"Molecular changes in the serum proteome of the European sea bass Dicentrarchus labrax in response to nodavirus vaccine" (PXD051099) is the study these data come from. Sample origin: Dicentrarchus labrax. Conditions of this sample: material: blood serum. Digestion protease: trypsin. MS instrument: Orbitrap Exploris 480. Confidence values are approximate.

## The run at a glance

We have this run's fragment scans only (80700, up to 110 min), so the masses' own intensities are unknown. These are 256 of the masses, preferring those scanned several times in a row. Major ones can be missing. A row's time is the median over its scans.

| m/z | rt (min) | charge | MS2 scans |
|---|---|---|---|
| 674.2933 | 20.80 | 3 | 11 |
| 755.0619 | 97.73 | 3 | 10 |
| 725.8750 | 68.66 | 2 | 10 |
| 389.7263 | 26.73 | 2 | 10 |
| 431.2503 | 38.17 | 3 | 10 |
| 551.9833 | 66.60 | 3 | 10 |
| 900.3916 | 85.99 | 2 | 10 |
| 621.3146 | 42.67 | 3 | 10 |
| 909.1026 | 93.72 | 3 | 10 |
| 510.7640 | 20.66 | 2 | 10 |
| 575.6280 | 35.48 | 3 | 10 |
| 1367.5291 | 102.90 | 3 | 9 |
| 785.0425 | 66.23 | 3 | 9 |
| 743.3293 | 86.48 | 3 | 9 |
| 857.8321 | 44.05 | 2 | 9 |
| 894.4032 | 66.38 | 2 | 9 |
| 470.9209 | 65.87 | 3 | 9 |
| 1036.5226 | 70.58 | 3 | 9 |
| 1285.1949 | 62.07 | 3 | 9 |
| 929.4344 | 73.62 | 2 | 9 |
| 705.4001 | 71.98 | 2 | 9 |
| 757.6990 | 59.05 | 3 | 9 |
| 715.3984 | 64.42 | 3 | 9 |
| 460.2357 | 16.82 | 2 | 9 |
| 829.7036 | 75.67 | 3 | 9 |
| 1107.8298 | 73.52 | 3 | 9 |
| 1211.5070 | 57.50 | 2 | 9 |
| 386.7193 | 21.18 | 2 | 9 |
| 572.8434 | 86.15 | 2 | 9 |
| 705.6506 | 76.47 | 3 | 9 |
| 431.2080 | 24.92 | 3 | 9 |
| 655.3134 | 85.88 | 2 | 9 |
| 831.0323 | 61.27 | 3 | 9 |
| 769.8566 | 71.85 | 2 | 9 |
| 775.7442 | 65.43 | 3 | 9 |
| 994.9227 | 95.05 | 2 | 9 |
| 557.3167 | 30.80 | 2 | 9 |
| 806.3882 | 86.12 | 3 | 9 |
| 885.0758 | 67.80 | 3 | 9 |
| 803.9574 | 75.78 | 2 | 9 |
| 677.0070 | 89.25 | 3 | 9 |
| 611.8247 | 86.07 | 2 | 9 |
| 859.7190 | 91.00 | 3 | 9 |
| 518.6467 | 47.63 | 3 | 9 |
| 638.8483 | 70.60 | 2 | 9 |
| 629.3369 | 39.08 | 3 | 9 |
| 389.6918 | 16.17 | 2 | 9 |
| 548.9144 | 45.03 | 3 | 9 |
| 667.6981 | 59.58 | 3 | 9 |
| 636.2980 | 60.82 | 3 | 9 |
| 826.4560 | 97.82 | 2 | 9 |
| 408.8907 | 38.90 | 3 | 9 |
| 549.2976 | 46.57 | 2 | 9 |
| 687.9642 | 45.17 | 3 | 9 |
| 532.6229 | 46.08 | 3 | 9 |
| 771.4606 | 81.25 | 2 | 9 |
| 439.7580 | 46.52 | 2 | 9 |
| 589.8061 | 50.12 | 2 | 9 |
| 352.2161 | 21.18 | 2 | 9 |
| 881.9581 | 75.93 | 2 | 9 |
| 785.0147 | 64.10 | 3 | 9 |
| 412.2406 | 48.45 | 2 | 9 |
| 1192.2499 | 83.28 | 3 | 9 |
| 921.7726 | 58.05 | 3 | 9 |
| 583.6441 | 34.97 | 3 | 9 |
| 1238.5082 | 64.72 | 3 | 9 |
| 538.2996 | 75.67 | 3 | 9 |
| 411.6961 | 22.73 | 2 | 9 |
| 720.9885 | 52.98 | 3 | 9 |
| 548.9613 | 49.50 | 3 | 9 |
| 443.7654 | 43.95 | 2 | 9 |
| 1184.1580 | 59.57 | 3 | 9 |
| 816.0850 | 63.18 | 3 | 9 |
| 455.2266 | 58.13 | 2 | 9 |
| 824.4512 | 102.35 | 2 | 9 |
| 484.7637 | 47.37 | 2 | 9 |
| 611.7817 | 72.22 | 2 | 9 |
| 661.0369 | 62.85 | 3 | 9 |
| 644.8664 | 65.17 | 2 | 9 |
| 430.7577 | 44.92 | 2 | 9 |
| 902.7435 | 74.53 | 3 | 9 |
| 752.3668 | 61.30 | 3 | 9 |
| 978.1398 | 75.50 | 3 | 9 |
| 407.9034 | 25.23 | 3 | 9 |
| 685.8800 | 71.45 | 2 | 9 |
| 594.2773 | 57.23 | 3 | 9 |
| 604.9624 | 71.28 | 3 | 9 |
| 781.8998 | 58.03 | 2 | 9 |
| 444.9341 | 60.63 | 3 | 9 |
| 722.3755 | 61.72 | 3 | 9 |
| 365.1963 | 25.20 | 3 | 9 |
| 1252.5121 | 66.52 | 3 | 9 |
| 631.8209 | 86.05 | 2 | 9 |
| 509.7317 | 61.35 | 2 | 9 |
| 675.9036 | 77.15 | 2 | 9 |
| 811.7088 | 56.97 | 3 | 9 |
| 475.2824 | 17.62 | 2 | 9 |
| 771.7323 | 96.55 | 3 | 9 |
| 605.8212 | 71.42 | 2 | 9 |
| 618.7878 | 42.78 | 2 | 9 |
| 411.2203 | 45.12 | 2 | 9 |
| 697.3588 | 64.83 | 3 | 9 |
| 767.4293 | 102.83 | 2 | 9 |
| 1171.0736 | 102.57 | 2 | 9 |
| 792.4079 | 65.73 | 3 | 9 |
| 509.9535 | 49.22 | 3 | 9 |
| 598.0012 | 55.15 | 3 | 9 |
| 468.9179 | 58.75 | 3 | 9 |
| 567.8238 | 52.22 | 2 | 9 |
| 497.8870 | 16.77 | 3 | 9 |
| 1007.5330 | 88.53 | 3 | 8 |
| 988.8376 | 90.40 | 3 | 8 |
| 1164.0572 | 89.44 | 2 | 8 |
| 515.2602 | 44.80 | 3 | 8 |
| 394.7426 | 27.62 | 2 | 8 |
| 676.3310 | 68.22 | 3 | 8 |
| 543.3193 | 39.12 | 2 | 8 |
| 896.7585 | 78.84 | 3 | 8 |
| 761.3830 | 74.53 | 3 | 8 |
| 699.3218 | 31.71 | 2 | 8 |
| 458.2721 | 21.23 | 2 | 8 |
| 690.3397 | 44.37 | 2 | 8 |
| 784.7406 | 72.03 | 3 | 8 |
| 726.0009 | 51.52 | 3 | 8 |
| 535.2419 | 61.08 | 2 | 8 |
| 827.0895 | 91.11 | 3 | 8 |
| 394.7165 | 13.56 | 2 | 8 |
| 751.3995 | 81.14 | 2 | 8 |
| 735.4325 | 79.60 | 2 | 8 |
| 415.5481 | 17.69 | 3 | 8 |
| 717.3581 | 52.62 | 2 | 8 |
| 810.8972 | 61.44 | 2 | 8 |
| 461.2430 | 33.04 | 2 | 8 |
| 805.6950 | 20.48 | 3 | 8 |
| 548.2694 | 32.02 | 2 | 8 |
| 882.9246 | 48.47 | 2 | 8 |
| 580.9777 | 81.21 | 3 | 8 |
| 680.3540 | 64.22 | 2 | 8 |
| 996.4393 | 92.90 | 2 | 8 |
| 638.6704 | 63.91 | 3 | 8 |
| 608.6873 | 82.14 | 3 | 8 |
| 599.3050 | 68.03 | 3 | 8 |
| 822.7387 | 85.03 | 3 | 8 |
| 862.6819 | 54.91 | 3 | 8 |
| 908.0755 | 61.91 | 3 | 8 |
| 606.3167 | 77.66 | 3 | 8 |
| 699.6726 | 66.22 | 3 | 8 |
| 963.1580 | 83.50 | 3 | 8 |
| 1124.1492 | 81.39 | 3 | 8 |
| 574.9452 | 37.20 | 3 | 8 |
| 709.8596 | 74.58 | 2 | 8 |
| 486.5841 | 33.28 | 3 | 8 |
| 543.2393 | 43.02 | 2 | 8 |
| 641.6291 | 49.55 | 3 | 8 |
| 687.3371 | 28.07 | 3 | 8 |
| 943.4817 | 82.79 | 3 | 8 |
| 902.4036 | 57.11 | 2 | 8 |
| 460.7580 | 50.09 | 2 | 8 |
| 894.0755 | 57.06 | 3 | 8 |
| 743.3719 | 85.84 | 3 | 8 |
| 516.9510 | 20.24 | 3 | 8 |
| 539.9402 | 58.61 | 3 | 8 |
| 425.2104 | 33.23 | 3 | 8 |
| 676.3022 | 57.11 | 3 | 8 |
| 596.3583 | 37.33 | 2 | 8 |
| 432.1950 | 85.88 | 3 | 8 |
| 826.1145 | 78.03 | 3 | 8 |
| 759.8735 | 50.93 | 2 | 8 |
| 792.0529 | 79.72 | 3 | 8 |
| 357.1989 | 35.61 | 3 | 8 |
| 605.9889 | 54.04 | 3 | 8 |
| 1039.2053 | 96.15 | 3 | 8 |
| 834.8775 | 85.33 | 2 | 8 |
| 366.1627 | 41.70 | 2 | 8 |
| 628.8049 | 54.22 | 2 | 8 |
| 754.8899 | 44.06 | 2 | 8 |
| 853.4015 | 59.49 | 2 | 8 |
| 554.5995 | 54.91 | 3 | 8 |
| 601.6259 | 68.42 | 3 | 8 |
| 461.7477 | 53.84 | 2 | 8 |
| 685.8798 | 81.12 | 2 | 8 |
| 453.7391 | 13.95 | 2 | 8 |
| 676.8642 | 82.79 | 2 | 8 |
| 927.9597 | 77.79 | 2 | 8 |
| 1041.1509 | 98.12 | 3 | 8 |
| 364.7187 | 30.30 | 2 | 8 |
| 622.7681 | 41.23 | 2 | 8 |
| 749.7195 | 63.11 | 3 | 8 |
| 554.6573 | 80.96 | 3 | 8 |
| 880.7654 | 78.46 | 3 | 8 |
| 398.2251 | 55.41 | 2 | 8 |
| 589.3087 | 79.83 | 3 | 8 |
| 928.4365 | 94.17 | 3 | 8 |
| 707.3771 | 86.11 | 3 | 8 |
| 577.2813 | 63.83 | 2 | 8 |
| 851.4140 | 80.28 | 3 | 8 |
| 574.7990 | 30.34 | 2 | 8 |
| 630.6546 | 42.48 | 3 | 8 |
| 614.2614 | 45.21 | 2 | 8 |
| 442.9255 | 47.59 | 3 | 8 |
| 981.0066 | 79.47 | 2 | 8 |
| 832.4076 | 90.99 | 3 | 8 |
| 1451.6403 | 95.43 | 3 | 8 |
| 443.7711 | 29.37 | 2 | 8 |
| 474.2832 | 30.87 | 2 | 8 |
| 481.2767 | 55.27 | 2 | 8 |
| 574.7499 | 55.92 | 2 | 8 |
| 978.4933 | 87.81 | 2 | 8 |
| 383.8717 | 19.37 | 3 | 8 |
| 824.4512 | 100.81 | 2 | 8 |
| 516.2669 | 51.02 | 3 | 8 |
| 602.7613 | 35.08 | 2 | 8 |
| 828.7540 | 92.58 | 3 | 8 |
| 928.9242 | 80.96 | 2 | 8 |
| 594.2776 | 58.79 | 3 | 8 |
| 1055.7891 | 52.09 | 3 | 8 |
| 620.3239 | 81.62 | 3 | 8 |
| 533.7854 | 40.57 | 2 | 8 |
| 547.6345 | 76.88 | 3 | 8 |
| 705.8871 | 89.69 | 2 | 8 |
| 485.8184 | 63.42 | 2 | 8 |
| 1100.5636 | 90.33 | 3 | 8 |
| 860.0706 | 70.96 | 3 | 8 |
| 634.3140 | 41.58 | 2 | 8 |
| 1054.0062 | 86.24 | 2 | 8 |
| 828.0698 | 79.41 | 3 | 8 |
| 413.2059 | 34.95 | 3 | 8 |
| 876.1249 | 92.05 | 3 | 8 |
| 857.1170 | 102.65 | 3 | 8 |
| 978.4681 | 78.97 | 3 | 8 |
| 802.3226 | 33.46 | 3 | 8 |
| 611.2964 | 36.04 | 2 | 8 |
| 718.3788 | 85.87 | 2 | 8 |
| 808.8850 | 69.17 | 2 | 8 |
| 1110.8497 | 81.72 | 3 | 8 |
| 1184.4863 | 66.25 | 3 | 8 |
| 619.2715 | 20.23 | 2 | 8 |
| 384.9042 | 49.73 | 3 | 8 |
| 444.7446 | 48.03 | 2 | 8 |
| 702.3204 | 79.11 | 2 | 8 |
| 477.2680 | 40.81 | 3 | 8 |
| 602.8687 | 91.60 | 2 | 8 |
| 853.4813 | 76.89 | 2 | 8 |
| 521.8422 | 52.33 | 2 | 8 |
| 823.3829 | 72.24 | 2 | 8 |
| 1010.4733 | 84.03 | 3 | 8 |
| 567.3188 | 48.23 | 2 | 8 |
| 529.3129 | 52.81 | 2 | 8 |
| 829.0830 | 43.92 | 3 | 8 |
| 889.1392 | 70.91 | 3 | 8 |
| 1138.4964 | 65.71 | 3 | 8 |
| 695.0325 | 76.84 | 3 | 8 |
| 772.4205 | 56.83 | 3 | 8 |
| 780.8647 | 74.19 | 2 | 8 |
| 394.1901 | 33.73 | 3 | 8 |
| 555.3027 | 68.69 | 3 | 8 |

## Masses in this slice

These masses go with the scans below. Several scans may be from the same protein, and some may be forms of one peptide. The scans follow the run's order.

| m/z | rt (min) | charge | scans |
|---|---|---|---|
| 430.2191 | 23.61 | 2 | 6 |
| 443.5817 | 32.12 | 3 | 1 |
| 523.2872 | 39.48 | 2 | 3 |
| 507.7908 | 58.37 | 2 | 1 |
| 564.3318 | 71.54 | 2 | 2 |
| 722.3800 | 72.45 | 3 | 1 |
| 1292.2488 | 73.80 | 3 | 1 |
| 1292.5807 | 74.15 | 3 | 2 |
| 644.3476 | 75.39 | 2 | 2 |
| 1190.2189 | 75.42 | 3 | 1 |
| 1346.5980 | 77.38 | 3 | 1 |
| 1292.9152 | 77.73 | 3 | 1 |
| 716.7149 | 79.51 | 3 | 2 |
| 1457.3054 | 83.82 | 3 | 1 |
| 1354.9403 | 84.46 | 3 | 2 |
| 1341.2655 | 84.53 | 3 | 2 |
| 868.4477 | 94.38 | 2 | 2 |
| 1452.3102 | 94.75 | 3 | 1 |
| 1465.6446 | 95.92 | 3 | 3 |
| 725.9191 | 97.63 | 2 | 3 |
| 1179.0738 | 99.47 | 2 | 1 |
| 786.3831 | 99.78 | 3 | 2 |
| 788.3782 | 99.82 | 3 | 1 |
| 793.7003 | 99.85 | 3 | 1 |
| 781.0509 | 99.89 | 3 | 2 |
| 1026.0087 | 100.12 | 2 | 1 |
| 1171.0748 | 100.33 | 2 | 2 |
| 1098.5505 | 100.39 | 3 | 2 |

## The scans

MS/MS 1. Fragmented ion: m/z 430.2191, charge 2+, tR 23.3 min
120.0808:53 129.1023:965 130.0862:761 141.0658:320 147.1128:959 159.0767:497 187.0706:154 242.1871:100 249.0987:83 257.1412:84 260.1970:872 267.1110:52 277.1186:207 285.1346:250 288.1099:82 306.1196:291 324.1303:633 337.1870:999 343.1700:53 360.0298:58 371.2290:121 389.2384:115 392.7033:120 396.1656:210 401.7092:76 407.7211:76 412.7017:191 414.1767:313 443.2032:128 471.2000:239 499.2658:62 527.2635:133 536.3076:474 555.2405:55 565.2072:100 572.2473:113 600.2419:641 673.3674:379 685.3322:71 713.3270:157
Call: GEHFELK
Probability correct: 99%
Protein: Alpha-2-macroglobulin (LOC127362165, A0A8P4G730)
Interpreted peaks: 120.0808 Imm-F, 129.1023 y1-18, 130.0862 y1-17, 147.1128 y1, 159.0767 a2, 187.0706 b2, 242.1871 y2-18, 249.0987 int(EH-18), 257.1412 int(HF-28), 260.1970 y2, 267.1110 int(EH), 277.1186 int(FE), 285.1346 int(HF), 306.1196 b3-18, 324.1303 b3, 337.1870 y5^2, 371.2290 y3-18, 389.2384 y3, 392.7033 y6-18^2, 396.1656 int(EHF-18), 401.7092 y6^2, 414.1767 int(EHF), 443.2032 a4, 471.2000 b4, 527.2635 int(HFEL), 536.3076 y4, 572.2473 a5, 600.2419 b5, 673.3674 y5, 685.3322 a6, 713.3270 b6

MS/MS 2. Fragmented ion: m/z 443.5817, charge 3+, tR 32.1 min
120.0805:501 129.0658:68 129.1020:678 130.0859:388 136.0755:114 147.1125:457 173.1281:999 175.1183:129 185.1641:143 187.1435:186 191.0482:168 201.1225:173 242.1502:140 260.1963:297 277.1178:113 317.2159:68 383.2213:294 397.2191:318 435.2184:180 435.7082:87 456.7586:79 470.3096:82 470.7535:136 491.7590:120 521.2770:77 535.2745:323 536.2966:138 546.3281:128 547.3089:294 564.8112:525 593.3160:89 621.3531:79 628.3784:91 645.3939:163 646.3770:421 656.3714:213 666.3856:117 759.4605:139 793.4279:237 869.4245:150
Compared with scan 1, this peptide measures about 469.30 Da heavier. Shared peaks include that scan's y1 and y2. Shifted by that mass: that scan's b2 to 656.3714 (b6 here), b3 to 793.4279 (b7 here).
Call: SIIRGEHFELK
Probability correct: 99%
Protein: Alpha-2-macroglobulin (LOC127362165, A0A8P4G730)
Interpreted peaks: 120.0805 Imm-F, 129.1020 y1-18, 130.0859 y1-17, 147.1125 y1, 173.1281 a2, 201.1225 b2, 260.1963 y2, 277.1178 int(FE), 397.2191 b7^2, 470.3096 b4, 470.7535 b8^2, 535.2745 b9^2, 564.8112 y9^2, 621.3531 y10^2, 628.3784 a6, 656.3714 b6, 793.4279 b7

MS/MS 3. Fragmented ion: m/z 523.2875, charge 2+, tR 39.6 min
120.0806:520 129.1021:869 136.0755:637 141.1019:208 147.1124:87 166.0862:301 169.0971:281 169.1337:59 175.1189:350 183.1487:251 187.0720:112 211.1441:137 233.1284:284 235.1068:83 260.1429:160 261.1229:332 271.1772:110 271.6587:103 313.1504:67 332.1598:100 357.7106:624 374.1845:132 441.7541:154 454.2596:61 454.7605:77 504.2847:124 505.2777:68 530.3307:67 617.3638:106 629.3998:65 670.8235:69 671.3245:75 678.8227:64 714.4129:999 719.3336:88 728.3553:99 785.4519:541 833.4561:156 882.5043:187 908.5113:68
Call: YPAPIETVR
Probability correct: 99%
Protein: Alpha-2-macroglobulin (LOC127362165, A0A8P4G730)
Interpreted peaks: 136.0755 Imm-Y, 141.1019 int(PA-28), 169.0971 int(PA), 175.1189 y1, 183.1487 int(PI-28), 211.1441 int(PI), 233.1284 a2, 261.1229 b2, 332.1598 b3, 357.7106 y6^2, 441.7541 y8^2, 617.3638 y5, 714.4129 y6, 785.4519 y7, 882.5043 y8

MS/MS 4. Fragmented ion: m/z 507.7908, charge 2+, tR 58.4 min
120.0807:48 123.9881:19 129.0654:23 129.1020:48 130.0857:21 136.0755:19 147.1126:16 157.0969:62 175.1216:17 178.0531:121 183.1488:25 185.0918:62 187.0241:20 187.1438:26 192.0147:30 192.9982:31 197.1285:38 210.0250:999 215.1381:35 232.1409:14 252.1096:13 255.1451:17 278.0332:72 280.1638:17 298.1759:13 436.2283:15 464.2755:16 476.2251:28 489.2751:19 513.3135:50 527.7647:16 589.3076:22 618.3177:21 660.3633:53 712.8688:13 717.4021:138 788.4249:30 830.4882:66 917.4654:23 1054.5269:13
Call: SPLGFGLAPR
Probability correct: 99%
Protein: Alpha-2-macroglobulin (LOC127362165, A0A8P4G730)
Interpreted peaks: 120.0807 Imm-F, 157.0969 a2, 175.1216 y1, 185.0918 b2, 255.1451 y2-17, 280.1638 b3-18, 298.1759 b3, 464.2755 y9^2, 513.3135 y5, 717.4021 y7, 830.4882 y8

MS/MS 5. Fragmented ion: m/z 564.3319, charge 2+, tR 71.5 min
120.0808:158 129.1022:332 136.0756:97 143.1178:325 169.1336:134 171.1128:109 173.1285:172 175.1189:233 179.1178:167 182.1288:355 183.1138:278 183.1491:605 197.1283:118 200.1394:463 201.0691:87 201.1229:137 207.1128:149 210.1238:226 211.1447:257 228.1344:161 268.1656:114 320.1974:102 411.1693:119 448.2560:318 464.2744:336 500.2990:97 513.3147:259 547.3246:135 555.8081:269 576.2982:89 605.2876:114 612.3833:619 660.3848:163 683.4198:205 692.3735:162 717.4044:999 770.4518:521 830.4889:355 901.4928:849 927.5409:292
Relative to scan 4, the neutral mass is about 113.08 Da heavier. The peaks in common include that scan's y1, y5, y7, y8 and y9^2.
Call: LSPLGFGLAPR
Probability correct: 99%
Protein: Alpha-2-macroglobulin (LOC127362165, A0A8P4G730)
Interpreted peaks: 120.0808 Imm-F, 173.1285 a2, 175.1189 y1, 183.1138 b2-18, 201.1229 b2, 268.1656 int(PLG), 464.2744 y9^2, 513.3147 y5, 660.3848 y6, 717.4044 y7, 830.4889 y8, 927.5409 y9

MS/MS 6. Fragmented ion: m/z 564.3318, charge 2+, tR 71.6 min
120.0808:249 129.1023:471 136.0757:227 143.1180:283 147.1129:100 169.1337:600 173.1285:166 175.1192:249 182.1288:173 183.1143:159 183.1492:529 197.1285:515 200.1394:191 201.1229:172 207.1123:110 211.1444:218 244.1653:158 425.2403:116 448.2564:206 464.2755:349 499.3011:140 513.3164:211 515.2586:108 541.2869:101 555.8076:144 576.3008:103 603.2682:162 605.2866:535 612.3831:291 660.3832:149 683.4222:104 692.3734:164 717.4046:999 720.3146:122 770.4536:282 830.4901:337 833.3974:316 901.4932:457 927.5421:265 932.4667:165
The same precursor as scan 5 and at about the same time. Recurring here: that scan's b2, y1, y5, y6, y7, y8, y9 and y9^2.
Call: LSPLGFGLAPR
Probability correct: 99%
Protein: Alpha-2-macroglobulin (LOC127362165, A0A8P4G730)
Interpreted peaks: 120.0808 Imm-F, 173.1285 a2, 175.1192 y1, 183.1143 b2-18, 201.1229 b2, 464.2755 y9^2, 513.3164 y5, 660.3832 y6, 717.4046 y7, 830.4901 y8, 927.5421 y9

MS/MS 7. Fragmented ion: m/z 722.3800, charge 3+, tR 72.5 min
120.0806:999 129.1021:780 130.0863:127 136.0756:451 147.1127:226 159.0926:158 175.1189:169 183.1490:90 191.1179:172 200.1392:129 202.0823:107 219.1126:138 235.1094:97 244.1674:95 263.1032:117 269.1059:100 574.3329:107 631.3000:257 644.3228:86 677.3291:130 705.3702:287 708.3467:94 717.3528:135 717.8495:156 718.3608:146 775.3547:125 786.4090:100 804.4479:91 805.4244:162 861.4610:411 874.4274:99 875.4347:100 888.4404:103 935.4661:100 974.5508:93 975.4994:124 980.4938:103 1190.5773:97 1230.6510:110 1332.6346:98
Call: KTLSWTM(+15.99)APSALGVMNVSVR with an M+1 precursor
Probability correct: 75%
Lower-ranked matches: KTLSW(+15.99)TMAPSALGVMNVSVR with an M+1 precursor (confidence 15%)
Too few site-determining ions to place the modification firmly.
Protein: Alpha-2-macroglobulin (LOC127362165, A0A8P4G730)
Interpreted peaks, assuming the first: 159.0926 Imm-W, 175.1189 y1, 574.3329 y5, 705.3702 y6, 804.4479 y7, 861.4610 y8, 935.4661 b8, 974.5508 y9, 1190.5773 b11

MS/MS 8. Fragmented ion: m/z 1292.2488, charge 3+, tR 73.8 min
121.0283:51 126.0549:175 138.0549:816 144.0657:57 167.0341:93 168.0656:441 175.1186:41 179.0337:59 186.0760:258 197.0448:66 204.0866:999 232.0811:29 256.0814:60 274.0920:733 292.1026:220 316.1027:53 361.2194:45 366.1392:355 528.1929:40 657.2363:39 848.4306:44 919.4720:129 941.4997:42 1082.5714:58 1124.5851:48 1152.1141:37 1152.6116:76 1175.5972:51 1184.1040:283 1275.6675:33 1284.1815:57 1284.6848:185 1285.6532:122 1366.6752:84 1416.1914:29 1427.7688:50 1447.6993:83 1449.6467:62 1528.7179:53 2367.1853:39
Call: KTLSWTMAPSALGVM(+15.99)N(+1710.60)VSVR
Probability correct: 90%
Protein: Alpha-2-macroglobulin (LOC127362165, A0A8P4G730)
Interpreted peaks: 138.0549 HexNAc fragment, 144.0657 HexNAc fragment, 168.0656 HexNAc-2H2O, 175.1186 y1, 186.0760 HexNAc-H2O, 204.0866 HexNAc, 274.0920 NeuAc-H2O, 292.1026 NeuAc, 361.2194 y3, 366.1392 HexHexNAc, 528.1929 Hex2HexNAc, 657.2363 HexHexNAcNeuAc, 848.4306 b7, 919.4720 b8, 1082.5714 Y0^2, 1184.1040 Y1^2, 1285.6532 Y2^2, 1366.6752 Y3^2, 1447.6993 Y4^2, 1528.7179 Y5^2, 2367.1853 Y1

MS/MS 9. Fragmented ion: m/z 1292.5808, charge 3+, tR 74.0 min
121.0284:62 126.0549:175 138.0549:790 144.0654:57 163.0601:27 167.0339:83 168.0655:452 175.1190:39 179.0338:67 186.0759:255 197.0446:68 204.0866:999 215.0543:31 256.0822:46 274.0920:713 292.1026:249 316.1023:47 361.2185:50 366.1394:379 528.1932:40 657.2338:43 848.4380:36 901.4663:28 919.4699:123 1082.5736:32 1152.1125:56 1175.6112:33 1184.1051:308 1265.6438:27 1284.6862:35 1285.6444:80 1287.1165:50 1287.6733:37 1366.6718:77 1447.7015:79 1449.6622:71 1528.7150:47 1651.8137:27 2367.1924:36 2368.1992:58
Call: KTLSWTMAPSALGVM(+15.99)N(+1710.60)VSVR with an M+1 precursor
Probability correct: 90%
Protein: Alpha-2-macroglobulin (LOC127362165, A0A8P4G730)
Interpreted peaks: 138.0549 HexNAc fragment, 144.0654 HexNAc fragment, 168.0655 HexNAc-2H2O, 175.1190 y1, 186.0759 HexNAc-H2O, 204.0866 HexNAc, 274.0920 NeuAc-H2O, 292.1026 NeuAc, 361.2185 y3, 366.1394 HexHexNAc, 528.1932 Hex2HexNAc, 657.2338 HexHexNAcNeuAc, 848.4380 b7, 901.4663 b8-18, 919.4699 b8, 1082.5736 Y0^2, 1184.1051 Y1^2, 1285.6444 Y2^2, 1287.6733 b12, 1366.6718 Y3^2, 1447.7015 Y4^2, 1528.7150 Y5^2, 2367.1924 Y1, 2368.1992 Y1+i

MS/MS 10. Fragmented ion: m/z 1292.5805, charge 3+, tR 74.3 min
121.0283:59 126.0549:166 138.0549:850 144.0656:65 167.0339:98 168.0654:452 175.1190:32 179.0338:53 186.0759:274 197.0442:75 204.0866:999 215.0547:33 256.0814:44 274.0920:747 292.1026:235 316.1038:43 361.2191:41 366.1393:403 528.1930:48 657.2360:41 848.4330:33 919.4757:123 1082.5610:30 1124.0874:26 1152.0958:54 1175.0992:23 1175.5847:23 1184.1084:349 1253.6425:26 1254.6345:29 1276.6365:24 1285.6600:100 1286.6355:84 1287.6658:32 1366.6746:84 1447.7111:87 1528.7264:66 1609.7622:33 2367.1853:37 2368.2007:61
Call: KTLSWTMAPSALGVM(+15.99)N(+1710.60)VSVR with an M+1 precursor
Probability correct: 90%
Protein: Alpha-2-macroglobulin (LOC127362165, A0A8P4G730)
Interpreted peaks: 138.0549 HexNAc fragment, 144.0656 HexNAc fragment, 168.0654 HexNAc-2H2O, 175.1190 y1, 186.0759 HexNAc-H2O, 204.0866 HexNAc, 274.0920 NeuAc-H2O, 292.1026 NeuAc, 361.2191 y3, 366.1393 HexHexNAc, 528.1930 Hex2HexNAc, 657.2360 HexHexNAcNeuAc, 848.4330 b7, 919.4757 b8, 1082.5610 Y0^2, 1184.1084 Y1^2, 1285.6600 Y2^2, 1287.6658 b12, 1366.6746 Y3^2, 1447.7111 y14, 1528.7264 Y5^2, 2367.1853 Y1, 2368.2007 Y1+i

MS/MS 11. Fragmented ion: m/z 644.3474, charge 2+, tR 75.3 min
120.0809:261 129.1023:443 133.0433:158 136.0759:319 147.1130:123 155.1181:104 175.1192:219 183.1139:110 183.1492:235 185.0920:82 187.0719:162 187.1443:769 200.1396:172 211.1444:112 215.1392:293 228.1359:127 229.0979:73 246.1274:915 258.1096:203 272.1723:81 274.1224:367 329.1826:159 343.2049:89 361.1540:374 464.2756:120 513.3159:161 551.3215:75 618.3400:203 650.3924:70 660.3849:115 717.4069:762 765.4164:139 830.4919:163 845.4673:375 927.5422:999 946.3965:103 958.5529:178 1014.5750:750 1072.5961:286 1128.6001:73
Relative to scan 5, the neutral mass is about 160.03 Da heavier. Recurring here: scan 5's y1, y5, y6, y7, y8, y9 and y9^2. Shifted by that mass: scan 5's b2 to 361.1540 (b3 here).
Call: C(+57.02)LSPLGFGLAPR
Probability correct: 99%
Protein: Alpha-2-macroglobulin (LOC127362165, A0A8P4G730)
Interpreted peaks: 120.0809 Imm-F, 133.0433 a1, 175.1192 y1, 183.1492 int(PL-28), 185.0920 int(SP), 211.1444 int(PL), 246.1274 a2, 272.1723 y2, 274.1224 b2, 361.1540 b3, 464.2756 y9^2, 513.3159 y5, 660.3849 y6, 717.4069 y7, 830.4919 y8, 927.5422 y9, 1014.5750 y10

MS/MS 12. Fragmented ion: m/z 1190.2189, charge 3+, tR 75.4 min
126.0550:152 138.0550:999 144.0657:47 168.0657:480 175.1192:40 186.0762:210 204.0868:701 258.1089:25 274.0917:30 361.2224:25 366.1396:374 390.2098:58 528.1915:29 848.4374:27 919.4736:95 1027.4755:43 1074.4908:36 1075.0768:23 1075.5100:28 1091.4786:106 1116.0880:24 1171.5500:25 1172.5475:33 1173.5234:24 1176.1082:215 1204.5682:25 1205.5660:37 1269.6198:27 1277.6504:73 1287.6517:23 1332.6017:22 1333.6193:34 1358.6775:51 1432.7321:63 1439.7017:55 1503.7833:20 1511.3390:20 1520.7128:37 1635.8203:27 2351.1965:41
Call: KTLSWTMAPSALGVMN(+1419.50)VSVR with an M+1 precursor
Probability correct: 90%
Protein: Alpha-2-macroglobulin (LOC127362165, A0A8P4G730)
Interpreted peaks: 138.0550 HexNAc fragment, 144.0657 HexNAc fragment, 168.0657 HexNAc-2H2O, 175.1192 y1, 186.0762 HexNAc-H2O, 204.0868 HexNAc, 361.2224 y3, 366.1396 HexHexNAc, 528.1915 Hex2HexNAc, 848.4374 b7, 919.4736 b8, 1176.1082 Y1^2, 1277.6504 Y2^2, 1358.6775 Y3^2, 1439.7017 Y4^2, 2351.1965 Y1

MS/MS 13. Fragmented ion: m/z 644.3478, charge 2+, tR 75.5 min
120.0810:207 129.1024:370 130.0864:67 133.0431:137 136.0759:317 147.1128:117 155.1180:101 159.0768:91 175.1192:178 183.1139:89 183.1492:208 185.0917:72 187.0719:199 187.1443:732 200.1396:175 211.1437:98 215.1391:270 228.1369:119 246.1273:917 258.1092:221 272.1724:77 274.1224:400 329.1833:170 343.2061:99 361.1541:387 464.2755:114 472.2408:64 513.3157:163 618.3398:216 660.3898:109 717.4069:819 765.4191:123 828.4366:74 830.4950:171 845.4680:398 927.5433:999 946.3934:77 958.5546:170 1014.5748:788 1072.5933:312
Same precursor as scan 11 and at about the same time. Recurring here: scan 11's y2, y5, y6, y7, y8, y9, y9^2 and y10.
Call: C(+57.02)LSPLGFGLAPR
Probability correct: 99%
Protein: Alpha-2-macroglobulin (LOC127362165, A0A8P4G730)
Interpreted peaks: 120.0810 Imm-F, 133.0431 a1, 175.1192 y1, 183.1492 int(PL-28), 185.0917 int(SP), 211.1437 int(PL), 246.1273 a2, 272.1724 y2, 274.1224 b2, 343.2061 y3, 361.1541 b3, 464.2755 y9^2, 513.3157 y5, 660.3898 y6, 717.4069 y7, 830.4950 y8, 927.5433 y9, 1014.5748 y10

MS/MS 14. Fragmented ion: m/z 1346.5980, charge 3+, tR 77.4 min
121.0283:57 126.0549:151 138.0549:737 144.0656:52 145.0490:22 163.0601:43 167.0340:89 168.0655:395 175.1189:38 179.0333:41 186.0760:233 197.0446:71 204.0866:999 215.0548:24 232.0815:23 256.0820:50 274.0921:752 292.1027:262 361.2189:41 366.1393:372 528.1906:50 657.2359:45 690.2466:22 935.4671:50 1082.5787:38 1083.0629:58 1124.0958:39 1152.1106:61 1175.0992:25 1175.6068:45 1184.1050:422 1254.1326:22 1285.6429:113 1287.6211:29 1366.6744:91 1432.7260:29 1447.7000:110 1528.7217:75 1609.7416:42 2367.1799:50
Call: no reliable match

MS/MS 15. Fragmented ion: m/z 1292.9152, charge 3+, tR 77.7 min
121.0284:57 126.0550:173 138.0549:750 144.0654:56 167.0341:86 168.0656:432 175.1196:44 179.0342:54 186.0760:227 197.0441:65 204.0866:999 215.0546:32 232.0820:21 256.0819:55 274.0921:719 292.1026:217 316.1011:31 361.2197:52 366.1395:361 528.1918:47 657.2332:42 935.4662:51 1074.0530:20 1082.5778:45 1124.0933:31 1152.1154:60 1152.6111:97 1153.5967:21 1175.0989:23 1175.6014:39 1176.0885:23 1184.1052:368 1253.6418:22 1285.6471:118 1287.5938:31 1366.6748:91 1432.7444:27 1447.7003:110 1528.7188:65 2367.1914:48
Call: no confident match

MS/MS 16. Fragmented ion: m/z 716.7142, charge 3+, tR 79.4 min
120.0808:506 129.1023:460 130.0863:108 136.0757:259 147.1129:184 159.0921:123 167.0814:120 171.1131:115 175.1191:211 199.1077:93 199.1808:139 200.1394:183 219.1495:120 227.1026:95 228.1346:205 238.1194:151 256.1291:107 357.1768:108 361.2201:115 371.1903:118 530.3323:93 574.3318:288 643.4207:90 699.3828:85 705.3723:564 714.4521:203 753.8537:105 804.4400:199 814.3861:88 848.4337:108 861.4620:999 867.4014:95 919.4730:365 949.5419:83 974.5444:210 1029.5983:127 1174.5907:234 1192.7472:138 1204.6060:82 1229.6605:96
Call: KTLSWTMAPSALGVMNVSVR
Probability correct: 90%
Protein: Alpha-2-macroglobulin (LOC127362165, A0A8P4G730)
Interpreted peaks: 159.0921 Imm-W, 171.1131 int(LG), 175.1191 y1, 238.1194 int(APS-18), 256.1291 int(APS), 361.2201 y3, 574.3318 y5, 699.3828 b6-18, 705.3723 y6, 804.4400 y7, 848.4337 b7, 861.4620 y8, 919.4730 b8, 974.5444 y9, 1174.5907 b11, 1229.6605 y12

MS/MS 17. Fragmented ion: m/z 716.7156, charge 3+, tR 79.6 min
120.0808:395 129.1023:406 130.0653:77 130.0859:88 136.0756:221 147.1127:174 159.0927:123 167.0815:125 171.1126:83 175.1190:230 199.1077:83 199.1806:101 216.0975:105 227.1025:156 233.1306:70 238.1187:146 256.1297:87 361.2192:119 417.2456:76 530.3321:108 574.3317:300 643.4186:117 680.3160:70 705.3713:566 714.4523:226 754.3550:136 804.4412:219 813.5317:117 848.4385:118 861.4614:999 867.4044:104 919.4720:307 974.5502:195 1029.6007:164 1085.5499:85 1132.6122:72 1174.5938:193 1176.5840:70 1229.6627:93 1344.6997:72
The same precursor as scan 16 and at about the same time. Recurring here: that scan's y1, y3, y5, y6, y7, y8, y9 and y12.
Call: KTLSWTMAPSALGVMNVSVR
Probability correct: 99%
Protein: Alpha-2-macroglobulin (LOC127362165, A0A8P4G730)
Interpreted peaks: 159.0927 Imm-W, 171.1126 int(LG), 175.1190 y1, 238.1187 int(APS-18), 256.1297 int(APS), 361.2192 y3, 574.3317 y5, 705.3713 y6, 804.4412 y7, 848.4385 b7, 861.4614 y8, 919.4720 b8, 974.5502 y9, 1085.5499 b10-18, 1132.6122 y11, 1174.5938 b11, 1229.6627 y12, 1344.6997 b13

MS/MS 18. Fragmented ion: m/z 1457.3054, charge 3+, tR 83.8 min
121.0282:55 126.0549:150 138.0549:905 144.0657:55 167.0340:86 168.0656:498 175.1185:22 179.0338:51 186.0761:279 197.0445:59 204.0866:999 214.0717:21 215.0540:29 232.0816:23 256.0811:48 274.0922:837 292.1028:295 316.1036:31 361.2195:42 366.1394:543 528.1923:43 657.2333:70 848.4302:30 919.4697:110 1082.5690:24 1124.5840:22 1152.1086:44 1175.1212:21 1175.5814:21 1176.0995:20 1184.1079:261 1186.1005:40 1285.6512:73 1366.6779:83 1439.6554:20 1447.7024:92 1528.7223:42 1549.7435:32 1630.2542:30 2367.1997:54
Call: KTLSWTMAPSALGVM(+15.99)N(+2204.77)VSVR with an M+1 precursor
Probability correct: 90%
Protein: Alpha-2-macroglobulin (LOC127362165, A0A8P4G730)
Interpreted peaks: 138.0549 HexNAc fragment, 144.0657 HexNAc fragment, 168.0656 HexNAc-2H2O, 175.1185 y1, 186.0761 HexNAc-H2O, 204.0866 HexNAc, 274.0922 NeuAc-H2O, 292.1028 NeuAc, 361.2195 y3, 366.1394 HexHexNAc, 528.1923 Hex2HexNAc, 657.2333 HexHexNAcNeuAc, 848.4302 b7, 919.4697 b8, 1082.5690 Y0^2, 1184.1079 Y1^2, 1285.6512 Y2^2, 1366.6779 Y3^2, 1447.7024 Y4^2, 1528.7223 Y5^2, 2367.1997 Y1

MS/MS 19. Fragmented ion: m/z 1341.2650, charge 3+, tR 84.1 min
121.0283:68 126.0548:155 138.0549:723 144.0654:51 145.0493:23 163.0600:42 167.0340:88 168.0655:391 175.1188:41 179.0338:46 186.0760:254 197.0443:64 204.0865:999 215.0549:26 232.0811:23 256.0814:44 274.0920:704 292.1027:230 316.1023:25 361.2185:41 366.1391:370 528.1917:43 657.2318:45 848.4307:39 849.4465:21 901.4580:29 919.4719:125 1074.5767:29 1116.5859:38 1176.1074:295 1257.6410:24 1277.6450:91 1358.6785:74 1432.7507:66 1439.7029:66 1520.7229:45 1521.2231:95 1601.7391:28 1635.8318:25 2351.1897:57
Call: KTLSWTMAPSALGVMN(+1872.65)VSVR with an M+1 precursor
Probability correct: 90%
Protein: Alpha-2-macroglobulin (LOC127362165, A0A8P4G730)
Interpreted peaks: 138.0549 HexNAc fragment, 144.0654 HexNAc fragment, 168.0655 HexNAc-2H2O, 175.1188 y1, 186.0760 HexNAc-H2O, 204.0865 HexNAc, 274.0920 NeuAc-H2O, 292.1027 NeuAc, 361.2185 y3, 366.1391 HexHexNAc, 528.1917 Hex2HexNAc, 657.2318 HexHexNAcNeuAc, 848.4307 b7, 901.4580 b8-18, 919.4719 b8, 1074.5767 Y0^2, 1176.1074 Y1^2, 1277.6450 Y2^2, 1358.6785 Y3^2, 1439.7029 Y4^2, 1520.7229 Y5^2, 1521.2231 Y5^2+i, 2351.1897 Y1

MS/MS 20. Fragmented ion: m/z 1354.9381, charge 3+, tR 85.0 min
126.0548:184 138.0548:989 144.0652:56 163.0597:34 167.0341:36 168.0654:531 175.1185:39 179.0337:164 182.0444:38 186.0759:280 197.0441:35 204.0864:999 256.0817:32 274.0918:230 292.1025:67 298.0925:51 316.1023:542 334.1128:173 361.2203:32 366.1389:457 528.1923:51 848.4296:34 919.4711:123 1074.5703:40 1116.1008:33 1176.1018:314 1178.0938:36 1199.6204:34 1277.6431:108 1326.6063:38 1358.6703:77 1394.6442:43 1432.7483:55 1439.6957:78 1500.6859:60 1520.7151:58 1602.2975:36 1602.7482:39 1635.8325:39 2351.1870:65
Call: not identified

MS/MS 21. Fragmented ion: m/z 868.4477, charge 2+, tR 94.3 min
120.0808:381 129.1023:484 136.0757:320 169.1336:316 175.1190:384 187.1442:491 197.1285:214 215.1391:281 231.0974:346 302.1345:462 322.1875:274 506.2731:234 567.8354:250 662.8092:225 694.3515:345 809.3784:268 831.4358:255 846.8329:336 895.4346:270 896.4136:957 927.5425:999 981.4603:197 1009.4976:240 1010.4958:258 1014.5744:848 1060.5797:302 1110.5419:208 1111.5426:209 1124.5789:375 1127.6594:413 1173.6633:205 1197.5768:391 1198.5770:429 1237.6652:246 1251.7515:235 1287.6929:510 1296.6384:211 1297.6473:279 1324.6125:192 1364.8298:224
Compared with scan 13, this peptide measures about 448.20 Da heavier. Recurring here: scan 13's y1, y9 and y10.
Call: TEAFC(+57.02)LSPLGFGLAPR
Probability correct: 90%
Protein: Alpha-2-macroglobulin (LOC127362165, A0A8P4G730)
Interpreted peaks: 120.0808 Imm-F, 175.1190 y1, 231.0974 b2, 302.1345 b3, 927.5425 y9, 1014.5744 y10, 1127.6594 y11, 1287.6929 y12

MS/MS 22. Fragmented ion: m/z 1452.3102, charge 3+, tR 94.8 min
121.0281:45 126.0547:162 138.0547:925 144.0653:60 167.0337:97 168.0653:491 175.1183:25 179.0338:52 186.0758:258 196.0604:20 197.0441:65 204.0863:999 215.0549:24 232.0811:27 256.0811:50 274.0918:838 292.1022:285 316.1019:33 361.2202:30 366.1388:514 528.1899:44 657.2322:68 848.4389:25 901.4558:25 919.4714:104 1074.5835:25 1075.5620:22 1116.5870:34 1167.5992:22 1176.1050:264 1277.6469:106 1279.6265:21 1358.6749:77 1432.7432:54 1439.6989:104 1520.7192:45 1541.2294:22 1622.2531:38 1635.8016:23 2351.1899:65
Call: KTLSWTMAPSALGVMN(+2204.77)VSVR with an M+2 precursor
Probability correct: 90%
Protein: Alpha-2-macroglobulin (LOC127362165, A0A8P4G730)
Interpreted peaks: 138.0547 HexNAc fragment, 144.0653 HexNAc fragment, 168.0653 HexNAc-2H2O, 175.1183 y1, 186.0758 HexNAc-H2O, 204.0863 HexNAc, 274.0918 NeuAc-H2O, 292.1022 NeuAc, 361.2202 y3, 366.1388 HexHexNAc, 528.1899 Hex2HexNAc, 657.2322 HexHexNAcNeuAc, 848.4389 b7, 901.4558 b8-18, 919.4714 b8, 1074.5835 Y0^2, 1176.1050 Y1^2, 1277.6469 Y2^2, 1358.6749 Y3^2, 1439.6989 Y4^2, 1520.7192 Y5^2, 2351.1899 Y1

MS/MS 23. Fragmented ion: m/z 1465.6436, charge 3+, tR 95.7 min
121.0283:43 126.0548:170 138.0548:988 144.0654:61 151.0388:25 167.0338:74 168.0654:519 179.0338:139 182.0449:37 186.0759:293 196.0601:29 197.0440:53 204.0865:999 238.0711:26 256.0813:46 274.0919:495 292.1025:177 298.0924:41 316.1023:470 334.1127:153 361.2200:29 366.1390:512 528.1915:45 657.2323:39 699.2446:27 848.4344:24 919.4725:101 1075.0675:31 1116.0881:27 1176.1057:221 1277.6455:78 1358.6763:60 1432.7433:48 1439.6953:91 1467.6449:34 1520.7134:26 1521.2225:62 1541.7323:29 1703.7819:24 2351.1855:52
Call: not identified

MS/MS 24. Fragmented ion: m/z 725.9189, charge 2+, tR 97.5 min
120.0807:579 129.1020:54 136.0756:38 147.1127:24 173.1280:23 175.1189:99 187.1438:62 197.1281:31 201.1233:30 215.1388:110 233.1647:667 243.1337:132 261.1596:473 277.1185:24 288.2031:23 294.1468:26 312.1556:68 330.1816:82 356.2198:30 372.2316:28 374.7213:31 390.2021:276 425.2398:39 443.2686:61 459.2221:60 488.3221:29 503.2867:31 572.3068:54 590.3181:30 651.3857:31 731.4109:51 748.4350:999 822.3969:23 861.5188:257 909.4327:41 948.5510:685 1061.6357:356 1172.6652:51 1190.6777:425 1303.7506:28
Call: FLELSLPYSIIR
Probability correct: 99%
Protein: Alpha-2-macroglobulin (LOC127362165, A0A8P4G730)
Interpreted peaks: 120.0807 Imm-F, 136.0756 Imm-Y, 173.1280 int(LS-28), 175.1189 y1, 201.1233 int(LS), 215.1388 int(LE-28), 233.1647 a2, 243.1337 int(LE), 261.1596 b2, 288.2031 y2, 356.2198 int(LEL), 374.7213 y6^2, 390.2021 b3, 488.3221 y4, 503.2867 b4, 572.3068 b5-18, 590.3181 b5, 651.3857 y5, 731.4109 y6-17, 748.4350 y6, 861.5188 y7, 948.5510 y8, 1061.6357 y9, 1172.6652 y10-18, 1190.6777 y10, 1303.7506 y11

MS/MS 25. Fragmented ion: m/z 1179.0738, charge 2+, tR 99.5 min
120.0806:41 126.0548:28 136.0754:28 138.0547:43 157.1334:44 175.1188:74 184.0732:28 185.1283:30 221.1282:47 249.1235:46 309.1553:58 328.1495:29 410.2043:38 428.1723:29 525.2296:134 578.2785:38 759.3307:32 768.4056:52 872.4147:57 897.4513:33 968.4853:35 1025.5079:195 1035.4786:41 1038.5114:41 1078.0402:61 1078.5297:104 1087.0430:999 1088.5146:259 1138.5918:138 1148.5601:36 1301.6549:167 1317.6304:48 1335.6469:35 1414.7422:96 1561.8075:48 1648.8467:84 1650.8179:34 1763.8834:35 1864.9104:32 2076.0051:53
Call: no reliable match

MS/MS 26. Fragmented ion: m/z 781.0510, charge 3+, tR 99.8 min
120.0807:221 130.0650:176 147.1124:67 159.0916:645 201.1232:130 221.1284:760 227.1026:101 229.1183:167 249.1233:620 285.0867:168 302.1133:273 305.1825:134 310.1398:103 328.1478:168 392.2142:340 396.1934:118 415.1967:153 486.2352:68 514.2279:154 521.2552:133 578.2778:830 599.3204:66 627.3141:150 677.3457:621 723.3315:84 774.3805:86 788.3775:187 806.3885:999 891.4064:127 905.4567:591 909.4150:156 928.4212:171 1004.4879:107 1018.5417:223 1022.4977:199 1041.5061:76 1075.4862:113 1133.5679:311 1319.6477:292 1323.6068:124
Call: TFFPETWIWDLVEVGESGTK
Probability correct: 99%
Protein: Alpha-2-macroglobulin (LOC127362165, A0A8P4G730)
Interpreted peaks: 120.0807 Imm-F, 147.1124 y1, 159.0916 Imm-W, 201.1232 int(DL-28), 221.1284 a2, 227.1026 int(PE), 229.1183 int(DL), 249.1233 b2, 302.1133 int(WD), 305.1825 y3, 310.1398 int(PET-18), 328.1478 int(PET), 392.2142 y4, 396.1934 b3, 415.1967 int(IWD), 514.2279 int(PETW), 521.2552 y5, 578.2778 y6, 627.3141 int(PETWI), 677.3457 y7, 723.3315 b6, 788.3775 y8-18, 806.3885 y8, 891.4064 b7-18, 905.4567 y9, 909.4150 b7, 1004.4879 b8-18, 1018.5417 y10, 1022.4977 b8, 1133.5679 y11, 1319.6477 y12, 1323.6068 b10

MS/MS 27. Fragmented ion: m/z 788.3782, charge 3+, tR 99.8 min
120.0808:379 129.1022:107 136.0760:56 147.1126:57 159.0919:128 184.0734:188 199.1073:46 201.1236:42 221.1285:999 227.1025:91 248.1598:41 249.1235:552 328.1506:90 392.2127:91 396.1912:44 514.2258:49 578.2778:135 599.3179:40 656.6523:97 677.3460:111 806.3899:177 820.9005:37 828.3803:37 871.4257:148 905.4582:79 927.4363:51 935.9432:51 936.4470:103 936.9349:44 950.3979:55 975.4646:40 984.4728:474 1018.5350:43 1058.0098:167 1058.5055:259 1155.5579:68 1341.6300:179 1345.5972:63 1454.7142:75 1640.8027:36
Call: none found

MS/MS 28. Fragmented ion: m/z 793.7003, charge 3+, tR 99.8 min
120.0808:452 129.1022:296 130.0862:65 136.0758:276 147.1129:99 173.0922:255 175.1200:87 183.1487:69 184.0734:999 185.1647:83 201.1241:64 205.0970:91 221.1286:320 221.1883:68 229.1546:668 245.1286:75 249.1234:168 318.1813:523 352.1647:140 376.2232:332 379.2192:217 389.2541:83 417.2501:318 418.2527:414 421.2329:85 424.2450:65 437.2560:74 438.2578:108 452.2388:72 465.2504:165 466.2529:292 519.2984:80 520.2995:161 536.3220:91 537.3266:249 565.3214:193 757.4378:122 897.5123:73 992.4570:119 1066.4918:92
Call: no reliable match

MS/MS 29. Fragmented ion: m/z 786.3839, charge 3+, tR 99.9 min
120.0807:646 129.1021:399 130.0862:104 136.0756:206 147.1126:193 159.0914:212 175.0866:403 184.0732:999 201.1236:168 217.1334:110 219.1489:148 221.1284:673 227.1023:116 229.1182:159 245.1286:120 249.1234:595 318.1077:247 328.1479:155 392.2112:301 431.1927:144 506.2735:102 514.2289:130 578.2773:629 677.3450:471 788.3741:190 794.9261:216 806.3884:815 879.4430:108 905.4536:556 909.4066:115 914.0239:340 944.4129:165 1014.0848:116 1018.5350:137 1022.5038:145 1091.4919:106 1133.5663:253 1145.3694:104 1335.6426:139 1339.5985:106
Against scan 26, this peptide measures about 16.00 Da heavier. The peaks in common include scan 26's y1, y4, y6, y7, y8, y9, y10 and y11. Moved by the same mass: that scan's b10 to 1339.5985, y12 to 1335.6426.
Call: TFFPETWIW(+15.99)DLVEVGESGTK
Probability correct: 90%
Protein: Alpha-2-macroglobulin (LOC127362165, A0A8P4G730)
Interpreted peaks: 120.0807 Imm-F, 129.1021 y1-18, 130.0862 y1-17, 147.1126 y1, 159.0914 Imm-W, 201.1236 int(DL-28), 217.1334 int(FP-28), 221.1284 a2, 227.1023 int(PE), 229.1182 int(DL), 245.1286 int(FP), 249.1234 b2, 318.1077 int(W(+15.99)D), 328.1479 int(PET), 392.2112 y4, 431.1927 int(IW(+15.99)D), 514.2289 int(PETW), 578.2773 y6, 677.3450 y7, 788.3741 y8-18, 806.3884 y8, 905.4536 y9, 909.4066 b7, 1018.5350 y10, 1022.5038 b8, 1133.5663 y11, 1335.6426 y12, 1339.5985 b10

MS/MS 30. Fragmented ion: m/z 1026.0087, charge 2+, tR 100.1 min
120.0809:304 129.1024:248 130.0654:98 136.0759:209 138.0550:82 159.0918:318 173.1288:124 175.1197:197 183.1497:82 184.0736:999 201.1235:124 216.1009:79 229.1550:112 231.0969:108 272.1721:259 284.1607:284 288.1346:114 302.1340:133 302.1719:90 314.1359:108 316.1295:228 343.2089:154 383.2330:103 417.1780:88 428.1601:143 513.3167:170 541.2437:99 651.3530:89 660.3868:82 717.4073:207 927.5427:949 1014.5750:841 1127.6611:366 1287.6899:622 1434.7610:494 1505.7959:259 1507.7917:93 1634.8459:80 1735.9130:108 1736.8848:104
Relative to scan 21, the neutral mass is about 315.12 Da heavier. Shared peaks include scan 21's y1, y9, y10, y11 and y12.
Call: WETEAFC(+57.02)LSPLGFGLAPR
Probability correct: 99%
Protein: Alpha-2-macroglobulin (LOC127362165, A0A8P4G730)
Interpreted peaks: 120.0809 Imm-F, 159.0918 Imm-W, 173.1288 int(LS-28), 175.1197 y1, 201.1235 int(LS), 231.0969 int(ET), 272.1721 y2, 288.1346 a2, 302.1340 int(TEA), 316.1295 b2, 343.2089 y3, 417.1780 b3, 513.3167 y5, 660.3868 y6, 717.4073 y7, 927.5427 y9, 1014.5750 y10, 1127.6611 y11, 1287.6899 y12, 1434.7610 y13, 1505.7959 y14, 1634.8459 y15

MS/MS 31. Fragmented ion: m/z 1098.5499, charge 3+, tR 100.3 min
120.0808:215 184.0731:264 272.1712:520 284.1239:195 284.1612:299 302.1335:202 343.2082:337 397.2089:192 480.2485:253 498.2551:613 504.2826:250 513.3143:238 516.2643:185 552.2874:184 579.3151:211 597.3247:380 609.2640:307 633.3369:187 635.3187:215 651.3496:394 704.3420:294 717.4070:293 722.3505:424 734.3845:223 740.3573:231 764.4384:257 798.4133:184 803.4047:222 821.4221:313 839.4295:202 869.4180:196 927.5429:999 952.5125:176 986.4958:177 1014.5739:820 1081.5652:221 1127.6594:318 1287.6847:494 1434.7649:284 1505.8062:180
Compared with scan 30, the neutral mass is about 1242.63 Da heavier. Shared peaks include that scan's y5, y7, y9, y10, y11, y12, y13 and y14.
Call: DVSLTVPDTITTWETEAFC(+57.02)LSPLGFGLAPR
Probability correct: 90%
Protein: Alpha-2-macroglobulin (LOC127362165, A0A8P4G730)
Interpreted peaks: 120.0808 Imm-F, 272.1712 y2, 284.1239 b3-18, 302.1335 b3, 343.2082 y3, 397.2089 b4-18, 498.2551 b5-18, 513.3143 y5, 516.2643 b5, 597.3247 b6-18, 717.4070 y7, 927.5429 y9, 1014.5739 y10, 1127.6594 y11, 1287.6847 y12, 1434.7649 y13, 1505.8062 y14

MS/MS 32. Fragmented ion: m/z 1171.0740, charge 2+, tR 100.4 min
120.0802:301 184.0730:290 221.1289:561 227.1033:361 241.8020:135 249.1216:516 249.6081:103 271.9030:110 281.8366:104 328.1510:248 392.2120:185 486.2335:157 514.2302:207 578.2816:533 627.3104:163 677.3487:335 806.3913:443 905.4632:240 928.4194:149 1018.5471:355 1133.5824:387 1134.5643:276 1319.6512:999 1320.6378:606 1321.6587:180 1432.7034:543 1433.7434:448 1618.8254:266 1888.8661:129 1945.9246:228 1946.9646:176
The same neutral mass as scan 26, at another charge. Recurring here: that scan's y4, y6, y7, y8, y9, y10, y11 and y12.
Call: TFFPETWIWDLVEVGESGTK
Probability correct: 99%
Protein: Alpha-2-macroglobulin (LOC127362165, A0A8P4G730)
Interpreted peaks: 120.0802 Imm-F, 221.1289 a2, 227.1033 int(PE), 249.1216 b2, 328.1510 int(PET), 392.2120 y4, 514.2302 int(PETW), 578.2816 y6, 677.3487 y7, 806.3913 y8, 905.4632 y9, 1018.5471 y10, 1133.5824 y11, 1319.6512 y12, 1432.7034 y13, 1618.8254 y14, 1945.9246 y17

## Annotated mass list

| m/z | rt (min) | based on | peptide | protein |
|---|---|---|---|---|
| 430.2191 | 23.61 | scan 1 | GEHFELK | Alpha-2-macroglobulin (A0A8P4G730) |
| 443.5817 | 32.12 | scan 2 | SIIRGEHFELK | Alpha-2-macroglobulin (A0A8P4G730) |
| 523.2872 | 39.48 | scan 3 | YPAPIETVR | Alpha-2-macroglobulin (A0A8P4G730) |
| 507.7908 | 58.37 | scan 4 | SPLGFGLAPR | Alpha-2-macroglobulin (A0A8P4G730) |
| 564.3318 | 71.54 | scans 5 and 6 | LSPLGFGLAPR | Alpha-2-macroglobulin (A0A8P4G730) |
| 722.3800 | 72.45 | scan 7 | KTLSWTM(+15.99)APSALGVMNVSVR with an M+1 precursor (site uncertain) | Alpha-2-macroglobulin (A0A8P4G730) |
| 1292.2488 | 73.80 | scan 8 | KTLSWTMAPSALGVM(+15.99)N(+1710.60)VSVR | Alpha-2-macroglobulin (A0A8P4G730) |
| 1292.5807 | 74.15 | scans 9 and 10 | KTLSWTMAPSALGVM(+15.99)N(+1710.60)VSVR with an M+1 precursor | Alpha-2-macroglobulin (A0A8P4G730) |
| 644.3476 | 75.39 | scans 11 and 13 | C(+57.02)LSPLGFGLAPR | Alpha-2-macroglobulin (A0A8P4G730) |
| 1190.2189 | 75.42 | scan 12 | KTLSWTMAPSALGVMN(+1419.50)VSVR with an M+1 precursor | Alpha-2-macroglobulin (A0A8P4G730) |
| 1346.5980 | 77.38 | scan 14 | unknown | - |
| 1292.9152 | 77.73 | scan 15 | unknown | - |
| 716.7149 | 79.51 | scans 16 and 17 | KTLSWTMAPSALGVMNVSVR | Alpha-2-macroglobulin (A0A8P4G730) |
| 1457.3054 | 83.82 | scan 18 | KTLSWTMAPSALGVM(+15.99)N(+2204.77)VSVR with an M+1 precursor | Alpha-2-macroglobulin (A0A8P4G730) |
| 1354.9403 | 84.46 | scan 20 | unknown | - |
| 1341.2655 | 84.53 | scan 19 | KTLSWTMAPSALGVMN(+1872.65)VSVR with an M+1 precursor | Alpha-2-macroglobulin (A0A8P4G730) |
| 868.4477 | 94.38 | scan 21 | TEAFC(+57.02)LSPLGFGLAPR | Alpha-2-macroglobulin (A0A8P4G730) |
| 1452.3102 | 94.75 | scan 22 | KTLSWTMAPSALGVMN(+2204.77)VSVR with an M+2 precursor | Alpha-2-macroglobulin (A0A8P4G730) |
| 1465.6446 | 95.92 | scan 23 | unknown | - |
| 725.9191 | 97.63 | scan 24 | FLELSLPYSIIR | Alpha-2-macroglobulin (A0A8P4G730) |
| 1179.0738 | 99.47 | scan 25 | unknown | - |
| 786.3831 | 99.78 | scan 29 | TFFPETWIW(+15.99)DLVEVGESGTK | Alpha-2-macroglobulin (A0A8P4G730) |
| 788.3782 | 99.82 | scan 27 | unknown | - |
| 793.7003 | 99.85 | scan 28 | unknown | - |
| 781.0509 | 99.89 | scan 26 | TFFPETWIWDLVEVGESGTK | Alpha-2-macroglobulin (A0A8P4G730) |
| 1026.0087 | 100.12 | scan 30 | WETEAFC(+57.02)LSPLGFGLAPR | Alpha-2-macroglobulin (A0A8P4G730) |
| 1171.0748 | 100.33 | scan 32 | TFFPETWIWDLVEVGESGTK | Alpha-2-macroglobulin (A0A8P4G730) |
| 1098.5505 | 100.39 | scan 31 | DVSLTVPDTITTWETEAFC(+57.02)LSPLGFGLAPR | Alpha-2-macroglobulin (A0A8P4G730) |

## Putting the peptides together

- Scans 1, 2, 3, 4, 5, 6, 7, 8, 9, 10, 11, 12, 13, 16, 17, 18, 19, 21, 22, 24, 26, 29, 30, 31 and 32: 12 peptides of Alpha-2-macroglobulin (LOC127362165, A0A8P4G730). These scans cover residues 739-797, 807-825 and 868-887 of its 1460 residues.